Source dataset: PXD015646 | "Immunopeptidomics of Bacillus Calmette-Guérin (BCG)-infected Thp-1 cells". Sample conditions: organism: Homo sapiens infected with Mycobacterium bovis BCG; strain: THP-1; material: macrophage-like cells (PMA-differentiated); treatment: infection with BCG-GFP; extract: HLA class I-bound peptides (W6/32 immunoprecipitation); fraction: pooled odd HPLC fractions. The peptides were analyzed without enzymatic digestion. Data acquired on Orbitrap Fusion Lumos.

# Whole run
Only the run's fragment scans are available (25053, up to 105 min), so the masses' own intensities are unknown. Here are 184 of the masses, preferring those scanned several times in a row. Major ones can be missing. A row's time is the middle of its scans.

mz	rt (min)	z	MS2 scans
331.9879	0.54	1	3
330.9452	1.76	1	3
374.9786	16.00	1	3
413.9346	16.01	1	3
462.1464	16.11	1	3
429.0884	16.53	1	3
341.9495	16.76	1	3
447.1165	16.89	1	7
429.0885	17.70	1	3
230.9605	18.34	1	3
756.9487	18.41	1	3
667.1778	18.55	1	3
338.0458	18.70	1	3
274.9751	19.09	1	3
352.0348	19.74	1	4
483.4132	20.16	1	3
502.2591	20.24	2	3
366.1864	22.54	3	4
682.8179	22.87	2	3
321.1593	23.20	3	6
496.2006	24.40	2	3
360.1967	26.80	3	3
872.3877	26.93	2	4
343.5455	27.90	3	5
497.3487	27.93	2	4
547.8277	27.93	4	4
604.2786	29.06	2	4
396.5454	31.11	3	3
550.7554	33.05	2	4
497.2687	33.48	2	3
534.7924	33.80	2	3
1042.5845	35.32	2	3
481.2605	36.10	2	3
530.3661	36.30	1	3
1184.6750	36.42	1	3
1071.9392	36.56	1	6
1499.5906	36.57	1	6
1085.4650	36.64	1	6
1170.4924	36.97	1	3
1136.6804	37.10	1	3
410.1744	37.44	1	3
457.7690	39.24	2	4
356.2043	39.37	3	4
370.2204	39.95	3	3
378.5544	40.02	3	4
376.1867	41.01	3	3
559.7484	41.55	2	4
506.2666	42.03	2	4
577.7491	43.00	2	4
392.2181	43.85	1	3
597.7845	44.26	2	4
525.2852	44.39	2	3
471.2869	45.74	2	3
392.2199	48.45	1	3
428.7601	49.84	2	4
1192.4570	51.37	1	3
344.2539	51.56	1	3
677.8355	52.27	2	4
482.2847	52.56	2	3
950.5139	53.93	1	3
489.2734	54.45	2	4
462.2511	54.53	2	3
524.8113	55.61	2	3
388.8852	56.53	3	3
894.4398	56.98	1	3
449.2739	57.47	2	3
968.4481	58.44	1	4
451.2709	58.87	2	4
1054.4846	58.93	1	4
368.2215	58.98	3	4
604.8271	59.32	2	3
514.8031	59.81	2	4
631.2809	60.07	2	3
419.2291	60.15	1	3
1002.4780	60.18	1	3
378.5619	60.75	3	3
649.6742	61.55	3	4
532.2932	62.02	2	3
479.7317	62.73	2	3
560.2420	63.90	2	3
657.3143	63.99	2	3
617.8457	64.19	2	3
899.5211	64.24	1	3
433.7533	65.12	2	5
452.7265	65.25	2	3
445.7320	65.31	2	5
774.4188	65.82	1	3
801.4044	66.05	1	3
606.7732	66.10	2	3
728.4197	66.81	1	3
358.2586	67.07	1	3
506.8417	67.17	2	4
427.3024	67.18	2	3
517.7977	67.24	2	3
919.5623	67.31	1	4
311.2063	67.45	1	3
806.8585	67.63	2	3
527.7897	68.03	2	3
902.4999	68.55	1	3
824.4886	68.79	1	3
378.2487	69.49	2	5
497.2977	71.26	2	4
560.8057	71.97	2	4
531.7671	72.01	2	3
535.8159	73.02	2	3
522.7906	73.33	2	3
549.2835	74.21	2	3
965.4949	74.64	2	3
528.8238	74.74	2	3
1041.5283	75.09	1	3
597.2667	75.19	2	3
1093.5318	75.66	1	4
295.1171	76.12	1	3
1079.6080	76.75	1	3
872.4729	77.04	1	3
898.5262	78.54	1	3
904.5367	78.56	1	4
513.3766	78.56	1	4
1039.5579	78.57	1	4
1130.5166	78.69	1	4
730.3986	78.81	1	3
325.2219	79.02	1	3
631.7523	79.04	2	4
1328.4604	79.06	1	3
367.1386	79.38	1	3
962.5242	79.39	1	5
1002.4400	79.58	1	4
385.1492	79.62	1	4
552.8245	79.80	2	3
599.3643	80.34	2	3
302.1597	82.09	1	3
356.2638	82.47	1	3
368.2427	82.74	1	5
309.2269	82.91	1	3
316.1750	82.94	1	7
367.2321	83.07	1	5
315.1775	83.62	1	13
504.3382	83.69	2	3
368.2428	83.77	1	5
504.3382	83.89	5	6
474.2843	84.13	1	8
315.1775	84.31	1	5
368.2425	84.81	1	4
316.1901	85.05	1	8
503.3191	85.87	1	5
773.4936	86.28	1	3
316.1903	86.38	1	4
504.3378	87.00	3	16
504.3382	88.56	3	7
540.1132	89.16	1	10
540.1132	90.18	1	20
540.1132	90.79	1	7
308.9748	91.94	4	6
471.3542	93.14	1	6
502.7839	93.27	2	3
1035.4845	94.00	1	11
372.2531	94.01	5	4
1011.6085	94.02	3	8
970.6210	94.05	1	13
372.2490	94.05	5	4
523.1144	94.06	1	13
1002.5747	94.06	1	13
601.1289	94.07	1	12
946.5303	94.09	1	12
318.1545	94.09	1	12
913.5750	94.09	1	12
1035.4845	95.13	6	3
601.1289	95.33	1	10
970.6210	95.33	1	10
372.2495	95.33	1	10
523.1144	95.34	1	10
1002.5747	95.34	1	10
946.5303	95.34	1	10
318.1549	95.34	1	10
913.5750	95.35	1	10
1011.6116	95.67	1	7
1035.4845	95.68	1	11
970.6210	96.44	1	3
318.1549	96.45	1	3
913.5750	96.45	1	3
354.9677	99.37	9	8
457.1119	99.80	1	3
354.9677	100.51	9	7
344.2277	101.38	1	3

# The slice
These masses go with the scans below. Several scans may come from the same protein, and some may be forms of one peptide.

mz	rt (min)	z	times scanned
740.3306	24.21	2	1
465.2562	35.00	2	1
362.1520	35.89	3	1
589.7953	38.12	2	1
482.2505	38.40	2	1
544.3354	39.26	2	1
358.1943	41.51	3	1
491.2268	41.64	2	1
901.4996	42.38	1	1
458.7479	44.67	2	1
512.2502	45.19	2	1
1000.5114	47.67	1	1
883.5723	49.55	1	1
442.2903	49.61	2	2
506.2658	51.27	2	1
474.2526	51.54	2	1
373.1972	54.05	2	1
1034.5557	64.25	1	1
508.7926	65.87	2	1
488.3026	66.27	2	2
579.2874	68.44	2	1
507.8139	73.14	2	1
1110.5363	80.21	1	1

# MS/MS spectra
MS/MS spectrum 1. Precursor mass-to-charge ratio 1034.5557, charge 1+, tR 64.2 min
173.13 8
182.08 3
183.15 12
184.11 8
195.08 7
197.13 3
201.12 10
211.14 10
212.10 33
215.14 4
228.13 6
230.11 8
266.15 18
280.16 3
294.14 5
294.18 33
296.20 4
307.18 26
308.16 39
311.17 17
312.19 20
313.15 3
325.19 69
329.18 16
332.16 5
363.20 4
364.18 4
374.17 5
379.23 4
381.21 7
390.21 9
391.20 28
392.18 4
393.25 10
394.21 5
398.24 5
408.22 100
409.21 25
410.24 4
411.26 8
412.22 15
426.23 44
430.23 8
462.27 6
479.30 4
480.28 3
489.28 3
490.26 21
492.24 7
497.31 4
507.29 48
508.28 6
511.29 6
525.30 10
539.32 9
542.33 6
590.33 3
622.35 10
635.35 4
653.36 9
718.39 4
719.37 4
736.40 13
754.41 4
Possible identities:
* NPITVQTVY [0.99]
Peak assignments:
ion	m/z
b4-H2O	408.22
b3	325.19
b5-H2O	507.29
b4	426.23
b2	212.10
internal-PIT-H2O	294.18
b4-NH3	409.21
internal-PIT	312.19
internal-TVQ-H2O	311.17
internal-TVQ	329.18
b7-H2O	736.40
internal-PI-CO	183.15
internal-TV	201.12
internal-PI	211.14
b5	525.30
internal-PITVQ	539.32
b6	653.36
a2	184.11
internal-TV-CO	173.13
internal-TVQT	430.23
internal-QT	230.11
internal-PITV	411.26
y4-H2O	492.24
internal-VQ	228.13
b5-NH3	508.28
a4	398.24
b7	754.41
a5	497.31
internal-IT	215.14
b6-H2O	635.35
y3-H2O	364.18
internal-IT-H2O	197.13
y1	182.08

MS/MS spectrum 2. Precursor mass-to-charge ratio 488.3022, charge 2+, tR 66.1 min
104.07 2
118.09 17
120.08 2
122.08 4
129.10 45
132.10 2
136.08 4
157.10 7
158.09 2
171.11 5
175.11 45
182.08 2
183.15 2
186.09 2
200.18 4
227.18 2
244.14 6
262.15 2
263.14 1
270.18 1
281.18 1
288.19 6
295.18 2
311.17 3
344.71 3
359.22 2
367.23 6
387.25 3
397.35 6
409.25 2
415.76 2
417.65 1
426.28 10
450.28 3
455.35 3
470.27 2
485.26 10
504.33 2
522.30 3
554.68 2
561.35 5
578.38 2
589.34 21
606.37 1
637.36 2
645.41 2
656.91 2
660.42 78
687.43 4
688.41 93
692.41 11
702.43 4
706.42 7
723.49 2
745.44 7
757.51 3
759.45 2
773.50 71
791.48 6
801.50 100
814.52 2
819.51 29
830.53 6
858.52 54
Possible identities:
* GVIRYVIGV [0.99]
Peak assignments:
ion	m/z
b7	801.50
b6	688.41
a6	660.42
a7	773.50
b8	858.52
y2	175.11
a2	129.10
y7	819.51
b5	589.34
y1	118.09
b4	426.28
b2	157.10
y6	706.42
a8	830.53
y3	288.19
internal-IG	171.11
a5	561.35
imm(Y)	136.08
b6²⁺	344.71
b4-NH3	409.25
b5²⁺	295.18
b3	270.18
internal-YV	263.14

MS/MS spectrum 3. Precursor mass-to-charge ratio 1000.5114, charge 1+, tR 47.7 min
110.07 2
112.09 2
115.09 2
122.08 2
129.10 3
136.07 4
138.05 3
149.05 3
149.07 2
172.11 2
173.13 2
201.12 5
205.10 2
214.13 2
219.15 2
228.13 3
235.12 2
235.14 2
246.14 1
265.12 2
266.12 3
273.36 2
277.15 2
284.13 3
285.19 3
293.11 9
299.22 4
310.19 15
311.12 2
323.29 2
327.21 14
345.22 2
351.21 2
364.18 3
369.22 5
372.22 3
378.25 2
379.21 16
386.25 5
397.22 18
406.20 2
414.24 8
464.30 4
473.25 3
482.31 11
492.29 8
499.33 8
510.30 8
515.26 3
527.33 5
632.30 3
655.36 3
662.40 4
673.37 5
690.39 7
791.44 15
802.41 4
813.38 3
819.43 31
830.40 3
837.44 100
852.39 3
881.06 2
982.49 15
Possible identities:
* LGRSIYEY [0.99]
Peak assignments:
ion	m/z
b7	819.43
b4-NH3	397.22
a7	791.44
p-H2O	982.49
b3	327.21
y2-H2O	293.11
a5	499.33
b4	414.24
b5-NH3	510.30
b6	690.39
b5	527.33
b6-NH3	673.37
a4	386.25
imm(Y)	136.07
a3	299.22
a6	662.40
b7-NH3	802.41
y6-NH3	813.38
internal-SIY	364.18
y6	830.40
internal-IYE	406.20
imm(R-NH3)	112.09
y2	311.12

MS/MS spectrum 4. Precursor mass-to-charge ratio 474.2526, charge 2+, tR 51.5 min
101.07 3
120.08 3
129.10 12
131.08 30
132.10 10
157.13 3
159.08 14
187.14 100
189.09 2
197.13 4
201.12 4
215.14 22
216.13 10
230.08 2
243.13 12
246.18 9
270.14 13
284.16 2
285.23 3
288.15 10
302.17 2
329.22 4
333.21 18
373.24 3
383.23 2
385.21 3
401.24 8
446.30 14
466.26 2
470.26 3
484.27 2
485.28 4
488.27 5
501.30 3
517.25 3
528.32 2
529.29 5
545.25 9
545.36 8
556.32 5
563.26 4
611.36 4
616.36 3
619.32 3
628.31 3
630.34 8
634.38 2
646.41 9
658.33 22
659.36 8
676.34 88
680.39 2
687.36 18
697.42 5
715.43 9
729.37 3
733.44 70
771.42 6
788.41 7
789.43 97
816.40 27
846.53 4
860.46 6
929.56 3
Possible identities:
* SAIGRAMEL [0.99]
Peak assignments:
ion	m/z
y7	789.43
y6	676.34
a2	131.08
b8	816.40
y6-H2O	658.33
b7	687.36
b2	159.08
y2-H2O	243.13
y1	132.10
a7	659.36
a8	788.41
y8	860.46
y7-H2O	771.42
b6	556.32
b5	485.28
y5	619.32
a6	528.32

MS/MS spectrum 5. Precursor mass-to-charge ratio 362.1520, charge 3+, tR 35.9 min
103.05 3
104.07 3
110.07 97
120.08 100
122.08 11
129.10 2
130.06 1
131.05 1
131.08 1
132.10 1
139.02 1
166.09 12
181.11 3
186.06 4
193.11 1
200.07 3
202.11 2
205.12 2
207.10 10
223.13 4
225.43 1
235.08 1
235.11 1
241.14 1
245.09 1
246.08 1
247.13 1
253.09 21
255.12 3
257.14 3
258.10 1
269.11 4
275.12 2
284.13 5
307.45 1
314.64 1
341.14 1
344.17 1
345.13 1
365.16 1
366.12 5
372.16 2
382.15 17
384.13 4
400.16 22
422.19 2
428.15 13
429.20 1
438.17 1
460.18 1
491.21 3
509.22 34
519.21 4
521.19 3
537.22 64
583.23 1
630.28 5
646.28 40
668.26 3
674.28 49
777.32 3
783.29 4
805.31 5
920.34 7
Possible identities:
* HDFHHMNF [0.99]
Peak assignments:
ion	m/z
imm(F)	120.08
imm(H)	110.07
b4	537.22
b5	674.28
a5	646.28
a4	509.22
b3	400.16
b2	253.09
b3-H2O	382.15
y1	166.09
b6	805.31
internal-HM	269.11
b4-H2O	519.21
a6	777.32
y5-NH3	668.26
internal-HH	275.12
internal-FHH	422.19
a3	372.16
b2-H2O	235.08
b7²⁺	460.18
internal-HH-CO	247.13

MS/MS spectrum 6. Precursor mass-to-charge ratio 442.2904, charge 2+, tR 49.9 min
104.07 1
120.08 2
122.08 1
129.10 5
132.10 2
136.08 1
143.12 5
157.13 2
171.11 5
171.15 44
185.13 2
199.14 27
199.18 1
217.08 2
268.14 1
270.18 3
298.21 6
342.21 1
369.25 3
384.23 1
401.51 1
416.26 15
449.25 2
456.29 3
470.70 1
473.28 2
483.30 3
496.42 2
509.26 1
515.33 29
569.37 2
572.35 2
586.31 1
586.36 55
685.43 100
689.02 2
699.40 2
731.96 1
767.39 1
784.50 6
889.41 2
Possible identities:
* VVVAVGRAL [0.99]
Peak assignments:
ion	m/z
y7	685.43
y6	586.36
a2	171.15
y5	515.33
b2	199.14
y4	416.26
y8	784.50
b3	298.21
internal-VA-CO	143.12
internal-VA	171.11
internal-VVA	270.18
b4	369.25
y1	132.10
y2-H2O	185.13
internal-AVGR	384.23
y3-NH3	342.21

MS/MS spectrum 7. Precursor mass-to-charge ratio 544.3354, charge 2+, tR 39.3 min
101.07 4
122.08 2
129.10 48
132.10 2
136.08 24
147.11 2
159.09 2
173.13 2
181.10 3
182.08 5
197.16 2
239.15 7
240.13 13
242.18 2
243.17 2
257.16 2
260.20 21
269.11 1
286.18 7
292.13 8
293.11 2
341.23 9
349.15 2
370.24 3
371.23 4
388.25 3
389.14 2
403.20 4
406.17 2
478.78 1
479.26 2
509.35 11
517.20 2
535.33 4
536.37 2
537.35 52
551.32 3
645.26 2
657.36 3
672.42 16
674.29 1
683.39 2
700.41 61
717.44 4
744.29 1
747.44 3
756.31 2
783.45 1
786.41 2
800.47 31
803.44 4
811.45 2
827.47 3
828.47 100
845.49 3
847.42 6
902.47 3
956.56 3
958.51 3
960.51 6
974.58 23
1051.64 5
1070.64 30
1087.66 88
Possible identities:
* RLAPVYQKL [0.99]
Peak assignments:
ion	m/z
b7	828.47
p	1087.66
b6	700.41
b5	537.35
a7	800.47
imm(Y)	136.08
y2	260.20
a6	672.42
a5	509.35
b3	341.23
internal-YQ	292.13
imm(Q)	101.07
y3-NH3	371.23
p-H2O²⁺	535.33
y3-H2O	370.24
b8	956.56
y6	747.44
y3	388.25
y4	551.32
internal-QK	257.16
b7-NH3	811.45
y2-NH3	243.17
b6-NH3	683.39
y1	132.10
y2-H2O	242.18
b8²⁺	478.78

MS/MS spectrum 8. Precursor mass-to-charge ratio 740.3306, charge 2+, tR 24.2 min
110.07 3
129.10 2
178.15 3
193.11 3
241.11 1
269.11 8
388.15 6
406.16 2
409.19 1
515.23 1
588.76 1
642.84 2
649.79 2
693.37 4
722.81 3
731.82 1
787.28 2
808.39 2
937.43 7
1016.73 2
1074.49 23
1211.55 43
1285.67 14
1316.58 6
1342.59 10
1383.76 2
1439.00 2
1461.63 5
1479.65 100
Possible identities:
* HMHHEDQQVRY [0.99]
Peak assignments:
ion	m/z
p	1479.65
y9	1211.55
y8	1074.49
y10	1342.59
b2	269.11
y7	937.43
b3-H2O	388.15
y5	693.37
imm(H)	110.07
y6	808.39
b6	787.28
b10²⁺	649.79
b3	406.16
p-NH3²⁺	731.82
a2	241.11

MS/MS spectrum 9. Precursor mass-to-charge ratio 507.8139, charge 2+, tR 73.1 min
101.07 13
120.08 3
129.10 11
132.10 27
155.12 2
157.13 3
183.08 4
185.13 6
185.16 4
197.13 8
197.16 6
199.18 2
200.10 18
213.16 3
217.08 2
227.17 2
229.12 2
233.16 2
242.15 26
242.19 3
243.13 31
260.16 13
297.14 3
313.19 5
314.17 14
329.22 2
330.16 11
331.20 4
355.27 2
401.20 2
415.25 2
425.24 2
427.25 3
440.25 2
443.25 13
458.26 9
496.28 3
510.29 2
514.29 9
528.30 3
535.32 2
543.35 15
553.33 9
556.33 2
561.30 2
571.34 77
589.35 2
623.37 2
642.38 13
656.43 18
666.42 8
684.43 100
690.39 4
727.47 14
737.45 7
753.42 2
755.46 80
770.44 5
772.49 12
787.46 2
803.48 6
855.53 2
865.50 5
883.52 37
Possible identities:
* KLSEILAQL [0.99]
Peak assignments:
ion	m/z
b6	684.43
b7	755.46
b5	571.34
b8	883.52
y2-NH3	243.13
y1	132.10
y2-H2O	242.15
a6	656.43
internal-AQ	200.10
a5	543.35
a7	727.47
y3-NH3	314.17
internal-LSEI	443.25
y2	260.16
imm(Q)	101.07
internal-LSE	330.16
b5-H2O	553.33
b4	458.26
b6-H2O	666.42
b7-H2O	737.45
internal-LA	185.13
y3-H2O	313.19
y3	331.20
internal-LA-CO	157.13
b2	242.19
y4-NH3	427.25
b4-H2O	440.25
internal-SE	217.08
b3	329.22
internal-IL-CO	199.18
internal-IL	227.17
a8	855.53

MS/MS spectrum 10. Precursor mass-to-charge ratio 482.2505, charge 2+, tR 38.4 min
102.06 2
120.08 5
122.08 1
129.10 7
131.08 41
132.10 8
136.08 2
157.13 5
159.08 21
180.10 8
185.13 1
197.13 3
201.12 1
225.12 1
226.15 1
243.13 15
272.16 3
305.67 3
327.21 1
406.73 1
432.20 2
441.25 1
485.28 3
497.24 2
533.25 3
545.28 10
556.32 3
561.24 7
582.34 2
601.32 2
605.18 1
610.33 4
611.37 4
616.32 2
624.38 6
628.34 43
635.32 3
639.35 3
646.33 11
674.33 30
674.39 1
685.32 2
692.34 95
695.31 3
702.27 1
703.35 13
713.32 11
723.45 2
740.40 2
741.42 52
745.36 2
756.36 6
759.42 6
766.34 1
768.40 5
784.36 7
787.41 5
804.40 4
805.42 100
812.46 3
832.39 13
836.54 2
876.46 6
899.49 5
Relative to scan 4, the neutral mass is about 16.00 Da heavier. Recurring here: scan 4's b2, b5, b6 and y1. Shifted by that mass: scan 4's b7 to 703.35, b8 to 832.39, y5 to 635.32, y6 to 692.34, y7 to 805.42.
Possible identities:
* SAIGRAM(ox)EL [0.99]
Peak assignments:
ion	m/z
y7	805.42
y6	692.34
y7-CH4SO	741.42
y6-CH4SO	628.34
a2	131.08
y6-H2O	674.33
b2	159.08
y2-H2O	243.13
b8	832.39
b7	703.35
y1	132.10
y8	876.46
b8-CH4SO	768.40
internal-AI-CO	157.13
y7-H2O	787.41
a8	804.40
b7-CH4SO	639.35
b6	556.32
b5	485.28
y8-CH4SO	812.46
b3	272.16
y5	635.32
internal-GRAM(ox)	432.20
imm(E)	102.06
internal-AI	185.13
internal-IGR	327.21

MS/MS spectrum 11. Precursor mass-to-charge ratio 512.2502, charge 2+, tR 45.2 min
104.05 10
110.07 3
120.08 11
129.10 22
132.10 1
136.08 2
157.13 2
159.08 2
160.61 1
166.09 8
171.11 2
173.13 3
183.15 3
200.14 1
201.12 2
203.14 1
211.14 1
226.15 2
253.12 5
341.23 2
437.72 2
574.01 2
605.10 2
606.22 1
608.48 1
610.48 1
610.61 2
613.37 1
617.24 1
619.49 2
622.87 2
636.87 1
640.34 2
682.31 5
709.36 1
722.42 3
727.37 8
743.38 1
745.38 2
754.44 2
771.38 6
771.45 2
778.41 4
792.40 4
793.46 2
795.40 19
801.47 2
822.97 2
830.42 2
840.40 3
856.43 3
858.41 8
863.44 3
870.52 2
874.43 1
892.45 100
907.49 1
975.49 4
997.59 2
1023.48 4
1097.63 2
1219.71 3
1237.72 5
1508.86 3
Possible identities:
* MPLREGSSF [0.99]
Peak assignments:
ion	m/z
y8	892.45
y7	795.40
imm(F)	120.08
imm(M)	104.05
y1	166.09
b8	858.41
b7	771.38
y6	682.31
y2	253.12
b8-H2O	840.40
internal-PL-CO	183.15
a8	830.42
y8-H2O²⁺	437.72
internal-PLREGS	640.34
a7	743.38
internal-PL	211.14
y8-H2O	874.43

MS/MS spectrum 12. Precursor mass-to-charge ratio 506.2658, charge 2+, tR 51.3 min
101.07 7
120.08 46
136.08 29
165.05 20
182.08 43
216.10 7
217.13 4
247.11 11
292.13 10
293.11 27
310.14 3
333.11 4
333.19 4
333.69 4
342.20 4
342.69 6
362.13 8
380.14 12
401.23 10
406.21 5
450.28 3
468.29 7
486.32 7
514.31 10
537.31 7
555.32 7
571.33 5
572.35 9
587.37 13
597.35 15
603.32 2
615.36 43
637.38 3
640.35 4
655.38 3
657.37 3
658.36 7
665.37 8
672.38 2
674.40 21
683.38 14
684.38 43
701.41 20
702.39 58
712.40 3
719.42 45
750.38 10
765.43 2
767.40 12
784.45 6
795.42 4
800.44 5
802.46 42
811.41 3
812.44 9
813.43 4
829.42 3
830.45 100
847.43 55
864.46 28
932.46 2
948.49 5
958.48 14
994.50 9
Possible identities:
* FPRITSQY [0.99]
Peak assignments:
ion	m/z
b7	830.45
b6	702.39
y7-NH3	847.43
imm(F)	120.08
y1	182.08
b6-H2O	684.38
b5	615.36
a7	802.46
imm(Y)	136.08
y7	864.46
y2-NH3	293.11
a6	674.40
b5-H2O	597.35
internal-PRITSQ	683.38
a5	587.37
y6	767.40
y3-NH3	380.14
b3	401.23
y2-H2O	292.13
y6-NH3	750.38
b4	514.31
b7-H2O	812.44
imm(Q)	101.07
a4	486.32
internal-PRITS	555.32
internal-SQ	216.10
internal-PRIT	468.29
b6-H2O²⁺	342.69
a2	217.13
y2	310.14

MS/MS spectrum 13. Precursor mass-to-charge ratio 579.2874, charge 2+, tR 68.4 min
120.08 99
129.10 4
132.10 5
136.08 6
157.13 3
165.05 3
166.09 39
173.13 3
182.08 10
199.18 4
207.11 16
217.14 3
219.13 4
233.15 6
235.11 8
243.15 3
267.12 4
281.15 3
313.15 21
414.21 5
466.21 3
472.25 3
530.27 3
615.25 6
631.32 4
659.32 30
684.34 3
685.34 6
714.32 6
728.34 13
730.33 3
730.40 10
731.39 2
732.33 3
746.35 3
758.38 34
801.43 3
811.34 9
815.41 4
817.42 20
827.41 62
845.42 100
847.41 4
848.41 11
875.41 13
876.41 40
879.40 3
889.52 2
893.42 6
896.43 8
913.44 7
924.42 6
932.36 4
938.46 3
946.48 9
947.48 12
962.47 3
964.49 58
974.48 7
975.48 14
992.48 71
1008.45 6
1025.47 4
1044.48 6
Possible identities:
* IMREEVSFF [0.99]
Peak assignments:
ion	m/z
b7	845.42
imm(F)	120.08
b8	992.48
b7-H2O	827.41
a8	964.49
y1	166.09
b6	758.38
b5	659.32
y2	313.15
a7	817.42
internal-SF-CO	207.11
internal-SF	235.11
y7	913.44
b8-H2O	974.48
y8	1044.48
b7-H2O²⁺	414.21
a5	631.32
a2	217.14
b4	530.27

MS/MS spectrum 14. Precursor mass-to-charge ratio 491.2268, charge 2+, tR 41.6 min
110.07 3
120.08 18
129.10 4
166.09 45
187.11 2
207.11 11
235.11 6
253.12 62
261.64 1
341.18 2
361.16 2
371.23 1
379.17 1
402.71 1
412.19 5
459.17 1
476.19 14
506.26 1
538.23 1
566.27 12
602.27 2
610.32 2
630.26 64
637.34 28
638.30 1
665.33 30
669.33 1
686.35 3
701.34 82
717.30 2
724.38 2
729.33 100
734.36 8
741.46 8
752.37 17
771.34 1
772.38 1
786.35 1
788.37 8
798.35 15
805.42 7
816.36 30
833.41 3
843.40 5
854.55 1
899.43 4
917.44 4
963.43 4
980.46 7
Possible identities:
* M(ox)GRDPGVSF [0.99]
Peak assignments:
ion	m/z
b7	729.33
a7	701.34
b6	630.26
y2	253.12
y1	166.09
b8	816.36
b7-CH4SO	665.33
imm(F)	120.08
b8-CH4SO	752.37
b8-H2O	798.35
b4	476.19
b6-CH4SO	566.27
a8	788.37
y2-H2O	235.11
b4-CH4SO	412.19
internal-PGVS	341.18
internal-VS	187.11
b3	361.16
a6	602.27
y5	506.26
b4-NH3	459.17

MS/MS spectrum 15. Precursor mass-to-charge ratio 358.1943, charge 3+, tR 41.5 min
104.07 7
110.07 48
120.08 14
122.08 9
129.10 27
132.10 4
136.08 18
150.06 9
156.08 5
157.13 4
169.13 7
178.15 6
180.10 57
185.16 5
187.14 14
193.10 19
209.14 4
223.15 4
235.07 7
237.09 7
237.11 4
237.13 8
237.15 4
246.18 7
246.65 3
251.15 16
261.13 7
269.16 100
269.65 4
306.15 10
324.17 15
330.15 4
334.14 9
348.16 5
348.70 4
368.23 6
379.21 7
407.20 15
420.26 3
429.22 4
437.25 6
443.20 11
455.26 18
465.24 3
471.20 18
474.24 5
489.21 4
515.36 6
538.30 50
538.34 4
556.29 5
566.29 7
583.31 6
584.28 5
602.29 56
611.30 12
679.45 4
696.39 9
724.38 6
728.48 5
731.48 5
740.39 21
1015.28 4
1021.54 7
Possible identities: not identified

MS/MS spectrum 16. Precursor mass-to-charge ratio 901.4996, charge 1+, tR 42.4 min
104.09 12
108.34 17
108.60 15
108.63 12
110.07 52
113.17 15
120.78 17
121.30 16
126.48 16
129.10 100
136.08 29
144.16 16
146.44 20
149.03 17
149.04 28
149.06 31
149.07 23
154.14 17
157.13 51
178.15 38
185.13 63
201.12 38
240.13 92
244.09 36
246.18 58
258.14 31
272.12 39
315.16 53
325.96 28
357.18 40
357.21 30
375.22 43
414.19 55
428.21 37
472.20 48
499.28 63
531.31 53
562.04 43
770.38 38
Possible identities:
* LAADGVEKV [0.98]
Peak assignments:
ion	m/z
b2	185.13
y2	246.18
y5	531.31
a2	157.13
y3	375.22
internal-DGV	272.12
b5	428.21
internal-ADG	244.09
y3-H2O	357.21

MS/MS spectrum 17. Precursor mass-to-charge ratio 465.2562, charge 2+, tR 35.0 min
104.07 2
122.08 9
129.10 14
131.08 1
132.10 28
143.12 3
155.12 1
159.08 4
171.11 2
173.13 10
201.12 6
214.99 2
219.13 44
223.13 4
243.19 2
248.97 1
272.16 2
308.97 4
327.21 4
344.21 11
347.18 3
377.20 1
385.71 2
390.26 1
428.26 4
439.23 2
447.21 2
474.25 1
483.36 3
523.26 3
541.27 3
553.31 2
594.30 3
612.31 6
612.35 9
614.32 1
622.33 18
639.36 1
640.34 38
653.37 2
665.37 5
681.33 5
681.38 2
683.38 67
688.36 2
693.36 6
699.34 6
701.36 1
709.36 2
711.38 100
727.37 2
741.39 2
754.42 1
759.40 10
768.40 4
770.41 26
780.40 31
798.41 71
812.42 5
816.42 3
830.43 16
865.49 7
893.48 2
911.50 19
Possible identities:
* VAREPSASL [0.99]
Peak assignments:
ion	m/z
b7	711.38
b8	798.41
a7	683.38
y2	219.13
b6	640.34
b8-H2O	780.40
y1	132.10
a8	770.41
b6-H2O	622.33
y8	830.43
y7	759.40
a6	612.35
y2-H2O	201.12
b7-H2O	693.36
y8-H2O	812.42
b3	327.21
internal-SA	159.08
a2	143.12
b7-H2O²⁺	347.18
b4-NH3	439.23
y7-H2O	741.39
b2	171.11
y3-H2O	272.16
b5	553.31
y4	377.20
internal-SA-CO	131.08
y5	474.25

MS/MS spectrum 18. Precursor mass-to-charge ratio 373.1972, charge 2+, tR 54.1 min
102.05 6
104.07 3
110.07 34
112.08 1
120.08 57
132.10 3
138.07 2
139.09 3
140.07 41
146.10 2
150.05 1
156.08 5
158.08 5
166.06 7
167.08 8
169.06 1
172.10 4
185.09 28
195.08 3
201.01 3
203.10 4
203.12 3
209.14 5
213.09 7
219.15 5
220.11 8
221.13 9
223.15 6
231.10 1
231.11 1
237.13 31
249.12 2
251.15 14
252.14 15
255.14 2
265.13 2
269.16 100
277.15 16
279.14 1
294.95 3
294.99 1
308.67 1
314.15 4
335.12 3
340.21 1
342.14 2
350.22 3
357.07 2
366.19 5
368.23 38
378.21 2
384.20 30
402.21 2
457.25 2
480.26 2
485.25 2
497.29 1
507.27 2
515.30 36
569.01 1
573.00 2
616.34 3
Possible identities: unidentified

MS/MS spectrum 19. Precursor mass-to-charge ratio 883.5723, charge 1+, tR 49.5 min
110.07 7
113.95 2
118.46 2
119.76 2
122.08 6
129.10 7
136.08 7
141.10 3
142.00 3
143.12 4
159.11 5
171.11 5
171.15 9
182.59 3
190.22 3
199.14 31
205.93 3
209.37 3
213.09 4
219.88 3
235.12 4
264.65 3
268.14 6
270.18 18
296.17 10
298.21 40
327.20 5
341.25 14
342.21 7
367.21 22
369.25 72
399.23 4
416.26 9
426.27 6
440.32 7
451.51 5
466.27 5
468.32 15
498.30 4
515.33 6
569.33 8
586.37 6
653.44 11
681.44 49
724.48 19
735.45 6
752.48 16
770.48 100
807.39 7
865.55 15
The same neutral mass as scan 6, in a different charge state and at about the same time. Shared peaks include scan 6's b2, b3, b4, y4, y5 and y6.
Possible identities:
* VVVAVGRAL [0.99]
Peak assignments:
ion	m/z
b4	369.25
b7	681.44
b3	298.21
b2	199.14
a8	724.48
internal-VVA	270.18
b8	752.48
p-H2O	865.55
b5	468.32
a4	341.25
a7	653.44
a2	171.15
y4	416.26
y6-NH3	569.33
a5	440.32
b8-NH3	735.45
y6	586.37
y5	515.33
internal-VA	171.11
internal-VAVG	327.20
y5-NH3	498.30
y4-NH3	399.23
internal-VA-CO	143.12

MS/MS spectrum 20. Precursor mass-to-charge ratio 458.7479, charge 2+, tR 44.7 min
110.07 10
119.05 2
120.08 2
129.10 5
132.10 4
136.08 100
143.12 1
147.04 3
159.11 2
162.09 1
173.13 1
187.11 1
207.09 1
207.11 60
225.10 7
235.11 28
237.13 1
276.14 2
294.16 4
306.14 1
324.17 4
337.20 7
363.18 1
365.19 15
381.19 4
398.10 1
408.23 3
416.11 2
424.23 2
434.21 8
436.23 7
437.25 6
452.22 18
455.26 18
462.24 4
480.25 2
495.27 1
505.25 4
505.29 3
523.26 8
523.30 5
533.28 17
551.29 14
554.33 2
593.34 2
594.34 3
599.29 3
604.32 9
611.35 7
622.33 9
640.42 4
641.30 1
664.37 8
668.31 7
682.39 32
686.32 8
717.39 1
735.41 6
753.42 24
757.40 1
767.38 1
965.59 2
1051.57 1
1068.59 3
Possible identities:
* YAAGVHSVL [0.99]
Peak assignments:
ion	m/z
imm(Y)	136.08
a2	207.11
y7	682.39
b2	235.11
y8	753.42
y4	455.26
internal-AGVH	365.19
imm(H)	110.07
b7	686.32
y7-H2O	664.37
b7-H2O	668.31
internal-HS	225.10
y6	611.35
y4-H2O	437.25
y8-H2O	735.41
internal-VHS	324.17
y1	132.10
internal-GVH	294.16
internal-GVHS	381.19
b6	599.29
y6-H2O	593.34
internal-SV-CO	159.11
y5	554.33
internal-VH	237.13
internal-SV	187.11
b8-H2O	767.38
b3	306.14

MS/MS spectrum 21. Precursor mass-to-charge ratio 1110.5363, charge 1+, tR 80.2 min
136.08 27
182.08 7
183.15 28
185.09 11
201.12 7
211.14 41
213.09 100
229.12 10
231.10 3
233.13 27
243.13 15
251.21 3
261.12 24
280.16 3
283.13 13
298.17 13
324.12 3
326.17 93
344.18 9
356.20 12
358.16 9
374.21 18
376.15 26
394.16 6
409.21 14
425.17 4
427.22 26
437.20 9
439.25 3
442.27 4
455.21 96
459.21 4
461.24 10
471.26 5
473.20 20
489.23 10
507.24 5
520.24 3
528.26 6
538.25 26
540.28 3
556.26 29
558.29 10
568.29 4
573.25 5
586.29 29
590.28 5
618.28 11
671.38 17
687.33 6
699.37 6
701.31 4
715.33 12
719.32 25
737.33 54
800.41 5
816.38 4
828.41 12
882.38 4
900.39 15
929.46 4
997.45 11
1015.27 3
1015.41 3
Possible identities:
* LPYPDLETY [0.99]
Peak assignments:
ion	m/z
internal-PDLE	455.21
internal-PDL	326.17
y6	737.33
b2	211.14
internal-PDLET	556.26
b5	586.29
a2	183.15
imm(Y)	136.08
internal-YPD	376.15
y6-H2O	719.32
internal-PYPD	473.20
b3	374.21
a6	671.38
y7	900.39
y2	283.13
internal-PYPDLE	715.33
b7	828.41
y8	997.45
a5	558.29
internal-YPDL	489.23
internal-LET	344.18
internal-DLE	358.16
y1	182.08
y3-H2O	394.16
b6	699.37
a7	800.41
y4-H2O	507.24
b4	471.26
y7-H2O	882.38
internal-DLET	459.21
b8	929.46

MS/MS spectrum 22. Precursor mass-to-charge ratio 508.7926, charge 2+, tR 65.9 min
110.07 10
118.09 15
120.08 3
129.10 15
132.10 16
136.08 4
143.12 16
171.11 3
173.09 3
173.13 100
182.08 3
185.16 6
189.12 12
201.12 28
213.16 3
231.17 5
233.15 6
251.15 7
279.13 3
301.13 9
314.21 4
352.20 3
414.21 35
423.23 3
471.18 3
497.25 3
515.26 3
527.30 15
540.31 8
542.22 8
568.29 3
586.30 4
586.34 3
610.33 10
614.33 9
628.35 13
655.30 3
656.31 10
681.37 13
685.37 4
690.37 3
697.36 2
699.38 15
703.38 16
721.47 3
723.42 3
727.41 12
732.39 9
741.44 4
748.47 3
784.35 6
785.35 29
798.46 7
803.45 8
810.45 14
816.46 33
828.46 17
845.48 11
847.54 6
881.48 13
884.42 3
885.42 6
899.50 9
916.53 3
Possible identities:
* SLLYHLTAV [0.99]
Peak assignments:
ion	m/z
a2	173.13
internal-LYH	414.21
y7	816.46
b2	201.12
b7	828.46
y6	703.38
y1	118.09
internal-LLYH	527.30
b7-H2O	810.45
b8-H2O	881.48
b6	727.41
y2	189.12
imm(H)	110.07
b5	614.33
b8	899.50
internal-YH	301.13
y5	540.31
internal-HL	251.15
y7-H2O	798.46
b3	314.21
imm(Y)	136.08
y6-H2O	685.37
y2-H2O	171.11
internal-HLTA	423.23
internal-YHLT	515.26
a5	586.34
internal-HLT	352.20
internal-TA	173.09

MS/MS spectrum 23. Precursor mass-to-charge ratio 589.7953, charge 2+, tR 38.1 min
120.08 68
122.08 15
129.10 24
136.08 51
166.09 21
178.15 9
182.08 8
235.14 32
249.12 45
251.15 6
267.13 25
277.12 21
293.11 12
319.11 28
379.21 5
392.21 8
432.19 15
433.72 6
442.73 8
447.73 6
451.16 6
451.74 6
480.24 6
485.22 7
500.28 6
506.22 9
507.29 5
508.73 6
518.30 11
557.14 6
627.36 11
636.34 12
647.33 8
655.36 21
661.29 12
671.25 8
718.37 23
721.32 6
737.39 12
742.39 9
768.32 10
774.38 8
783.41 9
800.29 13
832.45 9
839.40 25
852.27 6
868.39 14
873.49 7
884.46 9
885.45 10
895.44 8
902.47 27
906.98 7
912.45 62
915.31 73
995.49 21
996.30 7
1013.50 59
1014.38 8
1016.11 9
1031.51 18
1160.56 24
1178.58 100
Possible identities:
* FEKIHQETF [0.99]
Peak assignments:
ion	m/z
p	1178.58
imm(F)	120.08
b7	912.45
b8	1013.50
a2	249.12
y7	902.47
y2	267.13
y1	166.09
b8-H2O	995.49
b5	655.36
b2	277.12
y8	1031.51
y5	661.29
b4	518.30
a5	627.36
y7-NH3	885.45
y7-H2O	884.46
b6	783.41
y4-H2O	506.22
y6	774.38
y7-H2O²⁺	442.73
b6²⁺	392.21
b7-H2O²⁺	447.73
b4-H2O	500.28
internal-IH	251.15
y7²⁺	451.74
internal-IHQ	379.21

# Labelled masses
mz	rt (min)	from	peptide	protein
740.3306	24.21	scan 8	HMHHEDQQVRY	ATP6V1H
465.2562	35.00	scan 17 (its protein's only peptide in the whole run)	VAREPSASL	IGFLR1 (rests on one peptide)
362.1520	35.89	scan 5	HDFHHMNF	MSMO1
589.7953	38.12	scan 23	FEKIHQETF	SF3B3
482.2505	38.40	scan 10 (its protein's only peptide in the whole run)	SAIGRAM(ox)EL	ARHGEF12 (rests on one peptide)
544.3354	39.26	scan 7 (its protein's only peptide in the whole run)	RLAPVYQKL	TGFBI (rests on one peptide)
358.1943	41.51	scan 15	unknown	-
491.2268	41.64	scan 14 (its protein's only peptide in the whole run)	M(ox)GRDPGVSF	ZWINT (rests on one peptide)
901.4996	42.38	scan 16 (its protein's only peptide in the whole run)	LAADGVEKV	Peptidase C56 (A0A329LU41) (rests on one peptide)
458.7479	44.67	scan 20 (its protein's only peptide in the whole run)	YAAGVHSVL	AP5Z1 (rests on one peptide)
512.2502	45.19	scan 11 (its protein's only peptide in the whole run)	MPLREGSSF	HES6 (rests on one peptide)
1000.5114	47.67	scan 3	LGRSIYEY	HIF1A
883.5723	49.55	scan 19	VVVAVGRAL	DDB1
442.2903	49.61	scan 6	VVVAVGRAL	DDB1
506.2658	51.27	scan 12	FPRITSQY	AMPD3
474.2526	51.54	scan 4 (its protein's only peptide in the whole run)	SAIGRAMEL	ARHGEF12 (rests on one peptide)
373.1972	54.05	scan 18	unknown	-
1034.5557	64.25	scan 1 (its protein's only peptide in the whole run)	NPITVQTVY	LITAF (rests on one peptide)
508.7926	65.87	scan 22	SLLYHLTAV	FCGRT
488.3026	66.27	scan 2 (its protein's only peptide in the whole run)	GVIRYVIGV	ITGAM (rests on one peptide)
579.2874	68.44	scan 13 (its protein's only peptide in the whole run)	IMREEVSFF	PLCL2 (rests on one peptide)
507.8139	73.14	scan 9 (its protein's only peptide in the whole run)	KLSEILAQL	CCDC15 (rests on one peptide)
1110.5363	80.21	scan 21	LPYPDLETY	AMPD3

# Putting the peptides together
- Scans 12 and 21: 2 peptides of AMP deaminase 3 (AMPD3, Q01432, Homo sapiens). These scans cover residues 173-180 and 246-254 of its 767 residues.